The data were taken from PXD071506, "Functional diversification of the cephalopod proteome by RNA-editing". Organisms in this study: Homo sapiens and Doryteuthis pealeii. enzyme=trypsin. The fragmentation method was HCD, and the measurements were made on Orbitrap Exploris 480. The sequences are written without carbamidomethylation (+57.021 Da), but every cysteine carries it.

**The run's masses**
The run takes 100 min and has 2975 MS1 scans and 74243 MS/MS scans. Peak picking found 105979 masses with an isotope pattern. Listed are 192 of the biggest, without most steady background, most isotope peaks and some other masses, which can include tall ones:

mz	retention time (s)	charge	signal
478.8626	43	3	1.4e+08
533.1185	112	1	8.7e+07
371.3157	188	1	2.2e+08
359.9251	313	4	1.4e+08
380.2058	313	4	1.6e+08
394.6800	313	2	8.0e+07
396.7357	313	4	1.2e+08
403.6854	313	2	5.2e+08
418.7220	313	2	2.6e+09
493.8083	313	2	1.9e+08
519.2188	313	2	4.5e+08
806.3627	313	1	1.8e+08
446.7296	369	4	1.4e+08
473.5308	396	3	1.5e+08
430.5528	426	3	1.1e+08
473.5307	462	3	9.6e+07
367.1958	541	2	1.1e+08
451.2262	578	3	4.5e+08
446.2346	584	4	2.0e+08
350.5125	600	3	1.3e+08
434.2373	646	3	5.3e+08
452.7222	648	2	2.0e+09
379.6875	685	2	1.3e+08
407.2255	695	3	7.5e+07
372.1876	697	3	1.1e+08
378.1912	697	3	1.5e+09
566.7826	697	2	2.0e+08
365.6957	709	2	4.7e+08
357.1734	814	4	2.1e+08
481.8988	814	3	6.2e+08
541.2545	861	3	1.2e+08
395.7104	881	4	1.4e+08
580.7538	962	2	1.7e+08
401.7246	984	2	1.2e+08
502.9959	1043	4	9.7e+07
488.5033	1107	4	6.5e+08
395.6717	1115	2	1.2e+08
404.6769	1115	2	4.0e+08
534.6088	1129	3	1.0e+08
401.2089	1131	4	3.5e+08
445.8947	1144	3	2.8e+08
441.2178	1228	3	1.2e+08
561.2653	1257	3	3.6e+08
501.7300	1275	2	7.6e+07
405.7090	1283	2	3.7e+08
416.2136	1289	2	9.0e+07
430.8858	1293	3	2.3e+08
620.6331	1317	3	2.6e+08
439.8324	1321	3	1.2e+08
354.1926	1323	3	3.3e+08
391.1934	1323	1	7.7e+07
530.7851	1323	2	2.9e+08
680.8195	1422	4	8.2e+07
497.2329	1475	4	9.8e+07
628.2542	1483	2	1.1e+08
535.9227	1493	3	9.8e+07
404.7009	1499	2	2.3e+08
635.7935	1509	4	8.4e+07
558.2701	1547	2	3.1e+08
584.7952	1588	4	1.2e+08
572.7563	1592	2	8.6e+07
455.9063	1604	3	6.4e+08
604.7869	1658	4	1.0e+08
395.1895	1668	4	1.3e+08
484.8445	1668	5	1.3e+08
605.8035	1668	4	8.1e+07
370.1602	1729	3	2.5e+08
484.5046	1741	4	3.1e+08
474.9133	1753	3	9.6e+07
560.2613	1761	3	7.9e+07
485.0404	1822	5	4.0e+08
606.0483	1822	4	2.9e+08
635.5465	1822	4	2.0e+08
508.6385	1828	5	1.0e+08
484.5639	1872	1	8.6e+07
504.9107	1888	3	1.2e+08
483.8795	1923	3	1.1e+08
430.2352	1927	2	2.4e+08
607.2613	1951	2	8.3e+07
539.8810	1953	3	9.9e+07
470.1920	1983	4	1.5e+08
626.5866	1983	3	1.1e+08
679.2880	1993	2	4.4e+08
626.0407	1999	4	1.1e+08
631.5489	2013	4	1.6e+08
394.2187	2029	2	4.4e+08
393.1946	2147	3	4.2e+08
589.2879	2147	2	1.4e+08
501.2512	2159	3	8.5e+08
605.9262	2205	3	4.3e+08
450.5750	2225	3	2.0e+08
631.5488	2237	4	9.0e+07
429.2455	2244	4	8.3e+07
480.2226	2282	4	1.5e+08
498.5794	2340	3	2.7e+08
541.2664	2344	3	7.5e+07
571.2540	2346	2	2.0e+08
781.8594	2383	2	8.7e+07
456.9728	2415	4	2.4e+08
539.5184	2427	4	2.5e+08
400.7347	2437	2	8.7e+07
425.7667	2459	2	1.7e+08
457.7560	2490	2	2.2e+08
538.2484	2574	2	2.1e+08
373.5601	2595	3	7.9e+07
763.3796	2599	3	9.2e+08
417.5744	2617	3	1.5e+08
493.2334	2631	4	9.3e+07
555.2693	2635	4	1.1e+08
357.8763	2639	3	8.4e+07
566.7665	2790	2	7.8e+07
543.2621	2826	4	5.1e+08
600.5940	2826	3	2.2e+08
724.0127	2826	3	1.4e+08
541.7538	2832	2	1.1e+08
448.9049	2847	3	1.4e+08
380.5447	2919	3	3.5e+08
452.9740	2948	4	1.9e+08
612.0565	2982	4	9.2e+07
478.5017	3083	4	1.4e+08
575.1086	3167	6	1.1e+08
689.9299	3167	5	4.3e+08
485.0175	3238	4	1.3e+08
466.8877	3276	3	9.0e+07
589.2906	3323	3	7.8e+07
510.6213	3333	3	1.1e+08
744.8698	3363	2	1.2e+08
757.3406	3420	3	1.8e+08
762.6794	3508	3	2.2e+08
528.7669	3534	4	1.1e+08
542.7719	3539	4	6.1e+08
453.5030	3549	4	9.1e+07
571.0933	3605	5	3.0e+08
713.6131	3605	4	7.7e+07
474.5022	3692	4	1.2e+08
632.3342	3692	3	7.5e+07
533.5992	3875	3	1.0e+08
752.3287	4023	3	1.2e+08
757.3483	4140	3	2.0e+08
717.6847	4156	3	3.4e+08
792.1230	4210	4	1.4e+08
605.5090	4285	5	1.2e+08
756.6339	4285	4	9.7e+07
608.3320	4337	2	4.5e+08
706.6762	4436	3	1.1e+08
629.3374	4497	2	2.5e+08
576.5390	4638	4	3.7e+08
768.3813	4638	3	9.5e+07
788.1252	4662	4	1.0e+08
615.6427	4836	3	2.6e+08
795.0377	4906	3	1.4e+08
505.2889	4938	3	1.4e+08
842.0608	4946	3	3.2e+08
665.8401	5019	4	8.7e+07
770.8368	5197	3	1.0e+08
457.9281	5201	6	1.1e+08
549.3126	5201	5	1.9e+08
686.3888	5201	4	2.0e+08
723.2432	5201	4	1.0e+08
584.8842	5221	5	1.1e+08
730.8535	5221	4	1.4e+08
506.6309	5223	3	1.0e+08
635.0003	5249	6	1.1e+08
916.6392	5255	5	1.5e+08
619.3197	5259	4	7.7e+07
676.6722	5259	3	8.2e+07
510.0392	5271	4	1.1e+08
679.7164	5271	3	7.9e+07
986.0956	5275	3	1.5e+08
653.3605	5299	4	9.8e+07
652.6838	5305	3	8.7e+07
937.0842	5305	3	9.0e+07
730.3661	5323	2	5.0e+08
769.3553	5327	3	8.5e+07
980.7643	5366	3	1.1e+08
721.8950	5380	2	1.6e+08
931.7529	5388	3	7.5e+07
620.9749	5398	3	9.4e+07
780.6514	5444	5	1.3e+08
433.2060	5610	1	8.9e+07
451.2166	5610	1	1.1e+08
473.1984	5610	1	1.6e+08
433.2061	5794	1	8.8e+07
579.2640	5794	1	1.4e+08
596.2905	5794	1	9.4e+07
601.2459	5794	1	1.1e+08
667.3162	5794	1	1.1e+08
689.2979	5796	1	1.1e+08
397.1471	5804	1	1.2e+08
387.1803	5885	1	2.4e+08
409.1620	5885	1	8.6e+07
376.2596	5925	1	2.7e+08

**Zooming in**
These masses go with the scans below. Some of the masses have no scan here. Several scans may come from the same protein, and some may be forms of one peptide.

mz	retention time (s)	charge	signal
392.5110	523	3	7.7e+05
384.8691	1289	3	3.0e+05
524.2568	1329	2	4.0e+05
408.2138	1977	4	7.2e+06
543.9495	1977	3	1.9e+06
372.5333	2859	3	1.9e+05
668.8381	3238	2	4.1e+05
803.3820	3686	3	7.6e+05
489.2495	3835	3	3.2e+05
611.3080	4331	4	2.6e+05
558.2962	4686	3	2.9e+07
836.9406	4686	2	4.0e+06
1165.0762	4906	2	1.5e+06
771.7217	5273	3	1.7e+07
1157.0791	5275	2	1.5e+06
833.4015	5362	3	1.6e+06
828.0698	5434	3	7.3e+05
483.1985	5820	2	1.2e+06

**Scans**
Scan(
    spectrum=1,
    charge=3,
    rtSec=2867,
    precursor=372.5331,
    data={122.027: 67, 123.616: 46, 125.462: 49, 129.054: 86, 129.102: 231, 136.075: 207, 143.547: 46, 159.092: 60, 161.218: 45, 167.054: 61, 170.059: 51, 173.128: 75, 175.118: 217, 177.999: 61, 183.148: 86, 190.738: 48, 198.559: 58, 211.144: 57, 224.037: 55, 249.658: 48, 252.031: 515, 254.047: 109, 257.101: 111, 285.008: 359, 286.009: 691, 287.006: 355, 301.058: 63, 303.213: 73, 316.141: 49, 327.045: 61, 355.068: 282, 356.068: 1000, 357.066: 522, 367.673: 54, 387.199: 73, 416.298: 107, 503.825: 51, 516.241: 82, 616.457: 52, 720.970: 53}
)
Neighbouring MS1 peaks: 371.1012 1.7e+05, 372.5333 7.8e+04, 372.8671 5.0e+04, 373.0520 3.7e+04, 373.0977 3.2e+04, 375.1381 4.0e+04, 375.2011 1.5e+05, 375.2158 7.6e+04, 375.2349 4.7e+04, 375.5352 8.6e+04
Ion assignments: none
Best match: unassigned

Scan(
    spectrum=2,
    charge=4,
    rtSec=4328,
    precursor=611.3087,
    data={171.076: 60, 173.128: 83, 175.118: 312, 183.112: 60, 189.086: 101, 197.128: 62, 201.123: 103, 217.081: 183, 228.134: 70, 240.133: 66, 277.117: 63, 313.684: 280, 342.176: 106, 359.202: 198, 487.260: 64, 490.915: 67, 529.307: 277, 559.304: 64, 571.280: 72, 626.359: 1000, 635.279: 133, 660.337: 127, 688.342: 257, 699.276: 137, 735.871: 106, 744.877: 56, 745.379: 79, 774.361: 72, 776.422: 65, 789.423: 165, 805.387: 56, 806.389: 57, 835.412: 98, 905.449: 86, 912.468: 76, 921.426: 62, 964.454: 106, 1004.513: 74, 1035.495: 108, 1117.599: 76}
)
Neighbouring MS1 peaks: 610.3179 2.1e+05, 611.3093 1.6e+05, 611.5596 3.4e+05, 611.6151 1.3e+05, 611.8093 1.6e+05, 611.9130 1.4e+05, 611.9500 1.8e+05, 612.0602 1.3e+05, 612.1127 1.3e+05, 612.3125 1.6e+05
Ion assignments: 173.128 int. LS-CO, 175.118 y(1), 183.112 int. LS-H2O, 189.086 a(2), 201.123 int. LS, 217.081 b(2), 228.134 y(4)-NH3(2+), 277.117 int. EF, 313.684 y(6)(2+), 342.176 y(3)-NH3, 359.202 y(3), 529.307 y(5), 559.304 b(9)(2+), 626.359 y(6), 744.877 b(14)-H2O(2+), 745.379 b(14)-H2O(2+) 13C, 774.361 b(6)-H2O, 789.423 y(7), 905.449 b(7), 1004.513 b(8), 1117.599 b(9)
Best match: SEFYKHIVLSGGSTM[Oxidation]YPGLPSR
Chance of being right: 90%
Not ruled out: none in contention
From: Actin-related protein 2 (ACTR2, P61160, Homo sapiens)

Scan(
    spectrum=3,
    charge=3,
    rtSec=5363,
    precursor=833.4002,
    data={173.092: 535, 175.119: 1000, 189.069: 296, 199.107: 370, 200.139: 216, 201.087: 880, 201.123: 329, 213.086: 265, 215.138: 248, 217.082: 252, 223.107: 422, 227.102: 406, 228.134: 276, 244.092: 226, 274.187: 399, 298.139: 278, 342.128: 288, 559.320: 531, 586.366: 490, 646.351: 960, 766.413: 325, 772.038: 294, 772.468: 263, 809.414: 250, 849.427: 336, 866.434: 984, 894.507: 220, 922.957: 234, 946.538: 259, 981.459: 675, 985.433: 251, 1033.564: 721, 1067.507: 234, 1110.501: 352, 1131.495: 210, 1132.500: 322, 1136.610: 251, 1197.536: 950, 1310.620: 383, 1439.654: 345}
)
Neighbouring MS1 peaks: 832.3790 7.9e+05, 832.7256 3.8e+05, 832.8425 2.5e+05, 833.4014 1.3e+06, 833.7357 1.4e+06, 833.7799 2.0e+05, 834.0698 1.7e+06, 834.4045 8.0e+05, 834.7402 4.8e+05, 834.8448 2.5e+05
Ion assignments: 175.119 y(1), 766.413 y(6), 772.038 y(20)(3+), 849.427 y(15)(2+), 894.507 y(7), 922.957 y(16)(2+), 1136.610 y(9)
Best match: [Acetyl]-AAPEDQFAGM[Oxidation]SAQELKYLTVDR
Chance of being right: 90%
Not ruled out: none in contention
From: Non-muscle myosin II heavy chain (Q8SWQ7, Doryteuthis pealeii)

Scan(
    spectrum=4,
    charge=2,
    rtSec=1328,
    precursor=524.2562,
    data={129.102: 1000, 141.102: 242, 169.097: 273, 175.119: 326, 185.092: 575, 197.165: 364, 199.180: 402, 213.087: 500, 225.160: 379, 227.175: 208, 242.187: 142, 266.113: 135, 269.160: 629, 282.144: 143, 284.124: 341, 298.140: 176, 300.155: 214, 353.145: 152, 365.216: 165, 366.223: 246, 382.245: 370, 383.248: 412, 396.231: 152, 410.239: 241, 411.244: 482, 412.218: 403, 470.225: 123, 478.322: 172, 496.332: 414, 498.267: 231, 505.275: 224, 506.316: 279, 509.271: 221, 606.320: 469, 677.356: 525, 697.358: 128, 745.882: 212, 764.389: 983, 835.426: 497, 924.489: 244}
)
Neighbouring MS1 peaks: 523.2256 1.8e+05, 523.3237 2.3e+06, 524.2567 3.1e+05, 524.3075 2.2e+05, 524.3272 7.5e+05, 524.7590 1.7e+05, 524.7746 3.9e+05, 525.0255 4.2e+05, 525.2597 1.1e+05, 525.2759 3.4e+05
Ion assignments: 175.119 y(1), 185.092 a(2), 213.087 b(2), 266.113 b(3)-H2O, 284.124 b(3), 353.145 b(4)-H2O, 505.275 y(5), 606.320 y(6), 677.356 y(7), 764.389 y(8), 835.426 y(9)
Best match: DPASATSGSVR
Chance of being right: 99%
Not ruled out: none in contention
From: Kv2 voltage-gated potassium channel (O18476, Doryteuthis pealeii)

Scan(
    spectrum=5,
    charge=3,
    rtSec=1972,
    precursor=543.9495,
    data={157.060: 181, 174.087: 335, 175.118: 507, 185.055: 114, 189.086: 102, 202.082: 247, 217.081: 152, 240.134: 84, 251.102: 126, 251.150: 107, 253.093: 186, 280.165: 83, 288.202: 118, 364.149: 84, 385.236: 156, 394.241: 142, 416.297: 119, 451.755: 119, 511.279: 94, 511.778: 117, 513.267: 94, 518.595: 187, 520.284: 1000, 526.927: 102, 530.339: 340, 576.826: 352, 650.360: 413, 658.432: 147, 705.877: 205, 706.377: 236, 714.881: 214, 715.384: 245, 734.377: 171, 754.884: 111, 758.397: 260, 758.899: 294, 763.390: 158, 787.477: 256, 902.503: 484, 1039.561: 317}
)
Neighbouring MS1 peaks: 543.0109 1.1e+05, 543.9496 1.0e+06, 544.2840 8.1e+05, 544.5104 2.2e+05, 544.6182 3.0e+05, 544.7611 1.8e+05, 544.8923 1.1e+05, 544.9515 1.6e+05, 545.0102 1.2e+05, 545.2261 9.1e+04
Ion assignments: 174.087 a(2), 175.118 y(1), 185.055 b(2)-NH3, 189.086 int. SE-CO, 202.082 b(2), 217.081 int. SE, 251.150 int. LH, 253.093 int. HD, 288.202 y(2), 364.149 int. SEF, 385.236 y(6)-H2O(2+), 394.241 y(6)(2+), 416.297 y(3), 451.755 y(7)(2+), 511.279 y(8)-H2O(2+), 511.778 y(8)-H2O(2+) 13C, 520.284 y(8)(2+), 530.339 y(4), 576.826 y(9)(2+), 650.360 y(10)(2+), 658.432 y(5), 705.877 y(11)-H2O(2+), 706.377 y(11)-H2O(2+) 13C, 714.881 y(11)(2+), 715.384 y(11)(2+) 13C, 758.397 y(12)(2+), 758.899 y(12)(2+) 13C, 787.477 y(6), 902.503 y(7), 1039.561 y(8)
Best match: NSEFLHDEKNKLR
Chance of being right: 99%
Not ruled out: none in contention
From: Non-muscle myosin II heavy chain (Q8SWQ7, Doryteuthis pealeii)

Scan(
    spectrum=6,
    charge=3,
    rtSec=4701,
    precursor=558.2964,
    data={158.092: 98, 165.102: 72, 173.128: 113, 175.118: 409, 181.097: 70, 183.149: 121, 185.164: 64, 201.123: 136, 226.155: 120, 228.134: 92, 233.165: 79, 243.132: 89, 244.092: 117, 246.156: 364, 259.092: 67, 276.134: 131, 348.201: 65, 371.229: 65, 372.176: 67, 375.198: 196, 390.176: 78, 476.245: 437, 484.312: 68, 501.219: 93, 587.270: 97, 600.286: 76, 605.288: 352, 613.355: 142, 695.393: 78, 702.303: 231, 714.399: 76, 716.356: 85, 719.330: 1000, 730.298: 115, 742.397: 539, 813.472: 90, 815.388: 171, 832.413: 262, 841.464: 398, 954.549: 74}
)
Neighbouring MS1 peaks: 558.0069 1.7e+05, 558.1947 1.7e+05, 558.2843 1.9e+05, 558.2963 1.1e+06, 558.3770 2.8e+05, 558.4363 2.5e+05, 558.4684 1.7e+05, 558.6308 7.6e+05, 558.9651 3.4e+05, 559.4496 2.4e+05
Ion assignments: 158.092 y(1)-NH3, 175.118 y(1), 228.134 int. LN, 243.132 int. IE, 244.092 int. NE, 246.156 y(2), 259.092 int. EE, 371.229 b(3), 372.176 int. ELE, 375.198 y(3), 476.245 y(4), 484.312 b(4), 501.219 int. ELEE, 605.288 y(5), 613.355 b(5), 702.303 y(6)-NH3, 714.399 a(6), 716.356 y(12)(2+), 719.330 y(6), 742.397 b(6), 813.472 a(7), 815.388 y(7)-NH3, 832.413 y(7), 841.464 b(7), 954.549 b(8)
Best match: KIELEEVLNETEAR
Chance of being right: 99%
Not ruled out: none in contention
From: Non-muscle myosin II heavy chain (Q8SWQ7, Doryteuthis pealeii)

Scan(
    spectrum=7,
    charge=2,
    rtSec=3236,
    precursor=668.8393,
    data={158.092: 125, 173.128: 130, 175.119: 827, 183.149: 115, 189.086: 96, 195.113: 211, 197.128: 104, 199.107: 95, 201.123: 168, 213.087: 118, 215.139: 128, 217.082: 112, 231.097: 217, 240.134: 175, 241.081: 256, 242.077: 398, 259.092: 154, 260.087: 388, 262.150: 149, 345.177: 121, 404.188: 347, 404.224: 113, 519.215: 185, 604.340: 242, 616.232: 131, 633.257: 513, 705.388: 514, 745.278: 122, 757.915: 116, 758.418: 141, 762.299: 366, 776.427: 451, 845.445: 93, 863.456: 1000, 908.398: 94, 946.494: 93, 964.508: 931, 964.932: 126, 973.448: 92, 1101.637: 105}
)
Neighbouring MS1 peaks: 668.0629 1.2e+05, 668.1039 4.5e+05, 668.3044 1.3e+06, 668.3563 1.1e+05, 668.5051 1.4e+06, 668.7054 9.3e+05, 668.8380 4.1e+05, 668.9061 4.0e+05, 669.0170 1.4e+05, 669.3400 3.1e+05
Ion assignments: 158.092 y(1)-NH3, 173.128 int. SL-CO, 175.119 y(1), 189.086 int. TS, 197.128 int. LT-H2O, 201.123 int. SL, 215.139 int. LT, 242.077 b(3)-H2O, 260.087 b(3), 262.150 y(2), 404.224 y(4), 604.340 y(6), 705.388 y(7), 758.418 y(8)-H2O, 776.427 y(8), 845.445 y(9)-H2O, 863.456 y(9), 946.494 y(10)-H2O, 964.508 y(10)
Best match: GSDLTSATSLAASR
Chance of being right: 99%
Not ruled out: none in contention
From: Kv2 voltage-gated potassium channel (O18476, Doryteuthis pealeii)

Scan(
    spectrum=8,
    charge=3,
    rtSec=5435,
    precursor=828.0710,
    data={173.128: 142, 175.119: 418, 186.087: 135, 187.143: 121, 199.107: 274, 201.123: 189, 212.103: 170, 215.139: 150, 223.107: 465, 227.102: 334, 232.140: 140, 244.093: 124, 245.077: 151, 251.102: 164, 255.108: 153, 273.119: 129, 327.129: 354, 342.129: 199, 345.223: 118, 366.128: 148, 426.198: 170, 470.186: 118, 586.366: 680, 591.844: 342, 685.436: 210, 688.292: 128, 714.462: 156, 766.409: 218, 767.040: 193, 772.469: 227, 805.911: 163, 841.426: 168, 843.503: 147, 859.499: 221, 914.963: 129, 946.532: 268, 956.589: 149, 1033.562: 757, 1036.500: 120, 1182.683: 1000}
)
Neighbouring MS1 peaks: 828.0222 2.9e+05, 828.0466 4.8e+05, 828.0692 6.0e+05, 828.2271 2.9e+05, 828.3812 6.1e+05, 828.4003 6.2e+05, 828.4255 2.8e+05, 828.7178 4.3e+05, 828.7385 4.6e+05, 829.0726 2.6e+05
Compared with scan 3, this peptide measures about 15.99 Da lighter. Recurring here: that scan's y(1) and y(6). Shifted by that mass, divided by the ion's charge: that scan's y(15)(2+) to 841.426, y(16)(2+) to 914.963.
Ion assignments: 175.119 y(1), 273.119 y(2)-NH3, 766.409 y(6), 805.911 y(14)(2+), 841.426 y(15)(2+), 914.963 y(16)(2+), 1036.500 y(18)(2+)
Best match: [Acetyl]-AAPEDQFAGMSAQELKYLTVDR
Chance of being right: 90%
Not ruled out: none in contention
From: Non-muscle myosin II heavy chain (Q8SWQ7, Doryteuthis pealeii)

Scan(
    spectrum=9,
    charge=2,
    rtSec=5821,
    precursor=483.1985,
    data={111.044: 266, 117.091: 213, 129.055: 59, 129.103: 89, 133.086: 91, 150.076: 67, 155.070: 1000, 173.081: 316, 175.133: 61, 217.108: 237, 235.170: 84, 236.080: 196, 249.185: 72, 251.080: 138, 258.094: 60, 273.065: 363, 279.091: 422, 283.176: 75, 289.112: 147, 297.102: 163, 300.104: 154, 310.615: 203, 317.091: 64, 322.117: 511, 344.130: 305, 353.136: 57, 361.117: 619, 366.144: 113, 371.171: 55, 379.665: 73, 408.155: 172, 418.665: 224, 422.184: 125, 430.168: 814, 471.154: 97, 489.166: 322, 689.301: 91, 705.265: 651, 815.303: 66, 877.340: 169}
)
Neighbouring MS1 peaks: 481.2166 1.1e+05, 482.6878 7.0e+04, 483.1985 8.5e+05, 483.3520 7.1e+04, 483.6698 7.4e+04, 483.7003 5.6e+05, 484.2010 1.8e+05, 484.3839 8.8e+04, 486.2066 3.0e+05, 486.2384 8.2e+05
Ion assignments: none
Best match: unassigned

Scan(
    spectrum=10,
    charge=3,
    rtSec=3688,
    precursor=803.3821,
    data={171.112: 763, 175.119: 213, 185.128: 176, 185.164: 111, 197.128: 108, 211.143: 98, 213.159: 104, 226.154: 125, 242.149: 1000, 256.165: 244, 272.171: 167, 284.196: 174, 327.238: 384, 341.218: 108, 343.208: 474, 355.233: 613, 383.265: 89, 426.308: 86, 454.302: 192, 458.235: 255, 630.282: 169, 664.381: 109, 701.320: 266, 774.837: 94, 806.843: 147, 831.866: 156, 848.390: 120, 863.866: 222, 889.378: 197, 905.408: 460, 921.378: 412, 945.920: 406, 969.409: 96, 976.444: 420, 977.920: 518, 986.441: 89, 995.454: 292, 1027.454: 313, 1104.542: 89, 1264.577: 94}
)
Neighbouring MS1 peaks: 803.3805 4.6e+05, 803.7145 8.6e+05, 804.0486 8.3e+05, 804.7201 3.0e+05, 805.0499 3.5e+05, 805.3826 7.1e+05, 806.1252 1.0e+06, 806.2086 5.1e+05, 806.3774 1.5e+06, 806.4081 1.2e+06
Ion assignments: 171.112 b(2), 175.119 y(1), 185.128 int. AL, 185.164 int. LV-CO, 213.159 int. LV, 242.149 b(3), 256.165 int. AAL, 272.171 y(2), 284.196 int. ALV, 327.238 a(4), 343.208 y(3), 355.233 b(4), 426.308 a(5), 454.302 b(5), 458.235 y(4), 630.282 y(6), 701.320 y(7), 806.843 y(16)(2+), 831.866 y(17)-CH4SO(2+), 848.390 y(8), 863.866 y(17)(2+), 889.378 y(18)-CH4SO(2+), 905.408 y(9), 921.378 y(18)(2+), 945.920 y(19)-CH4SO(2+), 969.409 y(19)-NH3(2+), 976.444 y(10), 977.920 y(19)(2+), 995.454 y(20)-CH4SO(2+), 1027.454 y(20)(2+), 1104.542 y(11), 1264.577 y(12)
Best match: VAALVIDNGSGM[Oxidation]CKAGFAGDDAPR
Chance of being right: 99%
Not ruled out: none in contention
From: Beta actin (A4D0I0, Doryteuthis pealeii)

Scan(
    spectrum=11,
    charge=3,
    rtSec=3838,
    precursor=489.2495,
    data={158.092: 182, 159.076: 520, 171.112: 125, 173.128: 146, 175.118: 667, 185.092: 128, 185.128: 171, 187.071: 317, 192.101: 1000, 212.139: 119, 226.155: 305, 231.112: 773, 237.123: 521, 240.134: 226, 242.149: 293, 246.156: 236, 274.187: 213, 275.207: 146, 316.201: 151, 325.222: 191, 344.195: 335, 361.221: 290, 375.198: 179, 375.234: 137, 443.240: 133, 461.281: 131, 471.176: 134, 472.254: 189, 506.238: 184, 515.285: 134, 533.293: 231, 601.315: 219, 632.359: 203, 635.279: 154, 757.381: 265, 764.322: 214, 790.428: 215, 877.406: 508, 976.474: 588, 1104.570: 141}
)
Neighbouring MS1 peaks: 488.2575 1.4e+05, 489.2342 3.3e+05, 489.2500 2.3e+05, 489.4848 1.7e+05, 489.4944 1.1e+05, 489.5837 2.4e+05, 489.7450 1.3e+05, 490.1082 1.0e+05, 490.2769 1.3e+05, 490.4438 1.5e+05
Ion assignments: 158.092 y(1)-NH3, 175.118 y(1), 237.123 a(2), 246.156 y(2), 325.222 int. PKV, 375.198 y(3), 472.254 b(4)-H2O, 506.238 y(4), 601.315 y(10)(2+), 635.279 y(5), 764.322 y(6), 877.406 y(7), 976.474 y(8), 1104.570 y(9)
Best match: YTPKVLEEMEAR
Chance of being right: 99%
Not ruled out: none in contention
From: Protein lin-7 homolog A (LIN7A, O14910, Homo sapiens)

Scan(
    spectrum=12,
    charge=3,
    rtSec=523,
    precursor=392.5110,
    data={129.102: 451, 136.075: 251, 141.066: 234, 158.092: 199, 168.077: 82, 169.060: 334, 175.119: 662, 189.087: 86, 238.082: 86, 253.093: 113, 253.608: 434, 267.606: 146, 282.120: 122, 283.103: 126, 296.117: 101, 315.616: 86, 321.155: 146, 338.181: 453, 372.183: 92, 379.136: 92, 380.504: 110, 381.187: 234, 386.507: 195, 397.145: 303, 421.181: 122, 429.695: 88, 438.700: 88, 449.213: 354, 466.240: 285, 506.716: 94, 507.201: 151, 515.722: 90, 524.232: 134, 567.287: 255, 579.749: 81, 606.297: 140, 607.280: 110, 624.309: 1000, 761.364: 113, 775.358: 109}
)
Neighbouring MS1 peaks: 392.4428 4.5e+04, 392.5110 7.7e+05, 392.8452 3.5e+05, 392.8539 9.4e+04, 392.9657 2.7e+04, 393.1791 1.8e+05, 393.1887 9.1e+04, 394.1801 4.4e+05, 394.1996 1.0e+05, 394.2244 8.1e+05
Ion assignments: 136.075 Y immonium, 158.092 a(2), 168.077 b(2)-H2O, 169.060 b(2)-NH3, 175.119 y(1), 253.093 int. DH, 267.606 b(5)-H2O(2+), 282.120 b(3)-H2O, 283.103 b(3)-NH3, 296.117 b(6)-H2O(2+), 321.155 y(2)-NH3, 338.181 y(2), 372.183 y(6)-H2O(2+), 381.187 y(6)(2+), 386.507 parent-H2O(3+), 397.145 b(4)-H2O, 429.695 y(7)-H2O(2+), 438.700 y(7)(2+), 449.213 y(3)-NH3, 466.240 y(3), 515.722 y(9)-NH3(2+), 524.232 y(9)(2+), 567.287 y(4), 606.297 y(5)-H2O, 607.280 y(5)-NH3, 624.309 y(5), 761.364 y(6)
Best match: QGNDHGTQYR
Chance of being right: 99%
Not ruled out: none in contention
From: Mitochondrial peptide methionine sulfoxide reductase (MSRA, Q9UJ68, Homo sapiens)

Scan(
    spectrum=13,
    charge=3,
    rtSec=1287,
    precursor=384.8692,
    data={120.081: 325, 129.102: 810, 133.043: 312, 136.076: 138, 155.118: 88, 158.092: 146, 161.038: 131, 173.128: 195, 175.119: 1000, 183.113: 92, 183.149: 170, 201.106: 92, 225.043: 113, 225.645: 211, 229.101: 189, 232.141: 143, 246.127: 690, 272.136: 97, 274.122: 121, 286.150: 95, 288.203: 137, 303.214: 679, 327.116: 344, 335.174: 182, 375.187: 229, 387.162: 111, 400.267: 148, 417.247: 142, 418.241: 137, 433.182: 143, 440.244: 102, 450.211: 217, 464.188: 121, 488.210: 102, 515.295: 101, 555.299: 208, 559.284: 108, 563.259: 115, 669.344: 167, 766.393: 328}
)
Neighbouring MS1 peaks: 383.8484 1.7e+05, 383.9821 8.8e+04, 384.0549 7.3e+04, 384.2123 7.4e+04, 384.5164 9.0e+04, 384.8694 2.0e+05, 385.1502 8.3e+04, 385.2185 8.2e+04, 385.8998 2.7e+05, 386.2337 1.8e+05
Ion assignments: 133.043 a(1), 158.092 y(1)-NH3, 175.119 y(1), 246.127 a(2), 274.122 b(2), 303.214 y(2), 335.174 y(5)(2+), 375.187 y(6)-NH3(2+), 418.241 y(3), 440.244 y(7)(2+), 464.188 int. PNHD, 555.299 y(4), 669.344 y(5), 766.393 y(6)
Best match: CIIPNHDKR
Chance of being right: 99%
Not ruled out: none in contention
From: Non-muscle myosin II heavy chain (Q8SWQ7, Doryteuthis pealeii)

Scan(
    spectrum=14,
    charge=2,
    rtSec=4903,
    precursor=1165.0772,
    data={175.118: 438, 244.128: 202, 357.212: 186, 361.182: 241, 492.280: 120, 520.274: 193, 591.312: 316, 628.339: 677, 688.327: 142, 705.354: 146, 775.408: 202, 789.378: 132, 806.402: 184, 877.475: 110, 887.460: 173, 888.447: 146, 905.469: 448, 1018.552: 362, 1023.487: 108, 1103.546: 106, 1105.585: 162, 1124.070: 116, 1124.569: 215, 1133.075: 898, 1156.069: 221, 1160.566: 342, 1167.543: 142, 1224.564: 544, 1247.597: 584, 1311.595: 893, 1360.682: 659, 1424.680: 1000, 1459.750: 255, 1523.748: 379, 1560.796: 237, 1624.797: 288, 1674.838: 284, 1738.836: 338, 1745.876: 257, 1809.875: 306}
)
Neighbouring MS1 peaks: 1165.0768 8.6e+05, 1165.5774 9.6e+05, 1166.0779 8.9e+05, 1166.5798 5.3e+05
Ion assignments: none
Best match: no peptide assigned

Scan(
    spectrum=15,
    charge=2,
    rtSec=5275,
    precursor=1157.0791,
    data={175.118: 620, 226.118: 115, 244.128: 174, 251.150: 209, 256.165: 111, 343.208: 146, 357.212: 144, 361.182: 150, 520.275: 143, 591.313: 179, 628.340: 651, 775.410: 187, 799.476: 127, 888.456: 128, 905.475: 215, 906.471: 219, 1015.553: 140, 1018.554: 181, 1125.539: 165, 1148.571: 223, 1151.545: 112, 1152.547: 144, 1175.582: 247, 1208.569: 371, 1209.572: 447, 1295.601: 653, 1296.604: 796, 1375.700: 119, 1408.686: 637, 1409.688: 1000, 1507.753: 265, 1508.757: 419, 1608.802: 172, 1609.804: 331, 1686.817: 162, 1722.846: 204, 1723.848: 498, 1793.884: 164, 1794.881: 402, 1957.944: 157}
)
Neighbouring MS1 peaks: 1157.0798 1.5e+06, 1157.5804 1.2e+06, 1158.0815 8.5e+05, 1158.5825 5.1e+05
Ion assignments: 175.118 y(1), 226.118 b(2)-H2O, 244.128 b(2), 357.212 b(3), 361.182 y(3), 520.275 b(4), 591.313 b(5), 628.340 y(6), 775.410 y(7), 905.475 b(8), 906.471 b(8) 13C, 1018.554 b(9), 1148.571 parent-NH3(2+), 1151.545 y(11), 1152.547 y(11) 13C, 1208.569 y(12), 1209.572 y(12) 13C, 1295.601 y(13), 1296.604 y(13) 13C, 1408.686 y(14), 1409.688 y(14) 13C, 1507.753 y(15), 1508.757 y(15) 13C, 1608.802 y(16), 1609.804 y(16) 13C, 1722.846 y(17), 1793.884 y(18)
Best match: KDLYANTVLSGGSTMFPGIADR
Chance of being right: 99%
Not ruled out: none in contention
From: Beta actin (A4D0I0, Doryteuthis pealeii)

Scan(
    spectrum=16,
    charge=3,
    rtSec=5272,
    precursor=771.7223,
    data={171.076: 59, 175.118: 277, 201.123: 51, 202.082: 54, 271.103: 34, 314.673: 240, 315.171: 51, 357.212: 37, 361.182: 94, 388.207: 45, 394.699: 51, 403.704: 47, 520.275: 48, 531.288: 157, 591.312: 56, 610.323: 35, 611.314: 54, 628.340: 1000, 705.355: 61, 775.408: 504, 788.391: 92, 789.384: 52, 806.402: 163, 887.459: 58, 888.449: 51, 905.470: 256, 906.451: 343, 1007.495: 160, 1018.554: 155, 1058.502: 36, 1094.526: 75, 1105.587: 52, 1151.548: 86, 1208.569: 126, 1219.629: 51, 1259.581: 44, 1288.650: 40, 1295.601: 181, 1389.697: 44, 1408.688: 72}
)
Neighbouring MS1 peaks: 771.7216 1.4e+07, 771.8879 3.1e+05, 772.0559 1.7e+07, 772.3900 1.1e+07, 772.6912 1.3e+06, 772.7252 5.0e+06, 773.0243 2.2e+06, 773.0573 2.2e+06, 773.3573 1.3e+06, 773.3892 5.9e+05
The same neutral mass as scan 15, in a different charge state and at about the same time. Recurring here: that scan's y(1), y(3), y(6), y(7), y(11), y(12), y(13) and y(14).
Ion assignments: 175.118 y(1), 201.123 int. TV, 202.082 int. SGG, 314.673 y(6)(2+), 357.212 b(3), 361.182 y(3), 388.207 y(7)(2+), 394.699 b(7)-H2O(2+), 403.704 b(7)(2+), 520.275 b(4), 531.288 y(5), 591.312 b(5), 610.323 b(12)(2+), 611.314 y(6)-NH3, 628.340 y(6), 705.355 b(6), 775.408 y(7), 788.391 b(7)-H2O, 806.402 b(7), 887.459 b(8)-H2O, 888.449 b(8)-NH3, 905.470 b(8), 906.451 y(8), 1007.495 y(9), 1018.554 b(9), 1094.526 y(10), 1105.587 b(10), 1151.548 y(11), 1208.569 y(12), 1219.629 b(12), 1288.650 b(13)-H2O, 1295.601 y(13), 1389.697 b(14)-H2O, 1408.688 y(14)
Best match: KDLYANTVLSGGSTMFPGIADR
Chance of being right: 99%
Not ruled out: none in contention
From: Beta actin (A4D0I0, Doryteuthis pealeii)

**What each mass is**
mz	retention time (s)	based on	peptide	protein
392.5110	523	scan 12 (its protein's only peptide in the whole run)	QGNDHGTQYR	MSRA (rests on one peptide)
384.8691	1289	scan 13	CIIPNHDKR	Non-muscle myosin II heavy chain (Q8SWQ7)
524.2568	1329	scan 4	DPASATSGSVR	Kv2 voltage-gated potassium channel (O18476)
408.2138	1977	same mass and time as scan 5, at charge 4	NSEFLHDEKNKLR	Non-muscle myosin II heavy chain (Q8SWQ7)
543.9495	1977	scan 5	NSEFLHDEKNKLR	Non-muscle myosin II heavy chain (Q8SWQ7)
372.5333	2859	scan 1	unlabelled	-
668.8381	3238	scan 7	GSDLTSATSLAASR	Kv2 voltage-gated potassium channel (O18476)
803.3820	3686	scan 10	VAALVIDNGSGM[Oxidation]CKAGFAGDDAPR	Beta actin (A4D0I0)
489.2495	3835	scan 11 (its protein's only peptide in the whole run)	YTPKVLEEMEAR	LIN7A (rests on one peptide)
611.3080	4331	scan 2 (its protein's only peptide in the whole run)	SEFYKHIVLSGGSTM[Oxidation]YPGLPSR	ACTR2 (rests on one peptide)
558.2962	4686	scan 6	KIELEEVLNETEAR	Non-muscle myosin II heavy chain (Q8SWQ7)
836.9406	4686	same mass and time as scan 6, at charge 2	KIELEEVLNETEAR	Non-muscle myosin II heavy chain (Q8SWQ7)
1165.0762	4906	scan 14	unlabelled	-
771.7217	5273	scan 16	KDLYANTVLSGGSTMFPGIADR	Beta actin (A4D0I0)
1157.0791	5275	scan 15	KDLYANTVLSGGSTMFPGIADR	Beta actin (A4D0I0)
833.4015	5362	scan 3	[Acetyl]-AAPEDQFAGM[Oxidation]SAQELKYLTVDR	Non-muscle myosin II heavy chain (Q8SWQ7)
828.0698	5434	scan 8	[Acetyl]-AAPEDQFAGMSAQELKYLTVDR	Non-muscle myosin II heavy chain (Q8SWQ7)
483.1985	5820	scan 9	unlabelled	-

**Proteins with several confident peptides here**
- Scans 3, 5, 6, 8 and 13: 4 peptides of Non-muscle myosin II heavy chain (Q8SWQ7, Doryteuthis pealeii). These scans cover residues 2-23, 679-687, 918-931 and 938-950 of its 1964 residues.
- Scans 4 and 7: 2 peptides of Kv2 voltage-gated potassium channel (O18476, Doryteuthis pealeii). These scans cover residues 31-44 and 108-118 of its 908 residues.
- Scans 10, 15 and 16: 2 peptides of Beta actin (A4D0I0, Doryteuthis pealeii). These scans cover residues 5-28 and 291-312 of its 375 residues.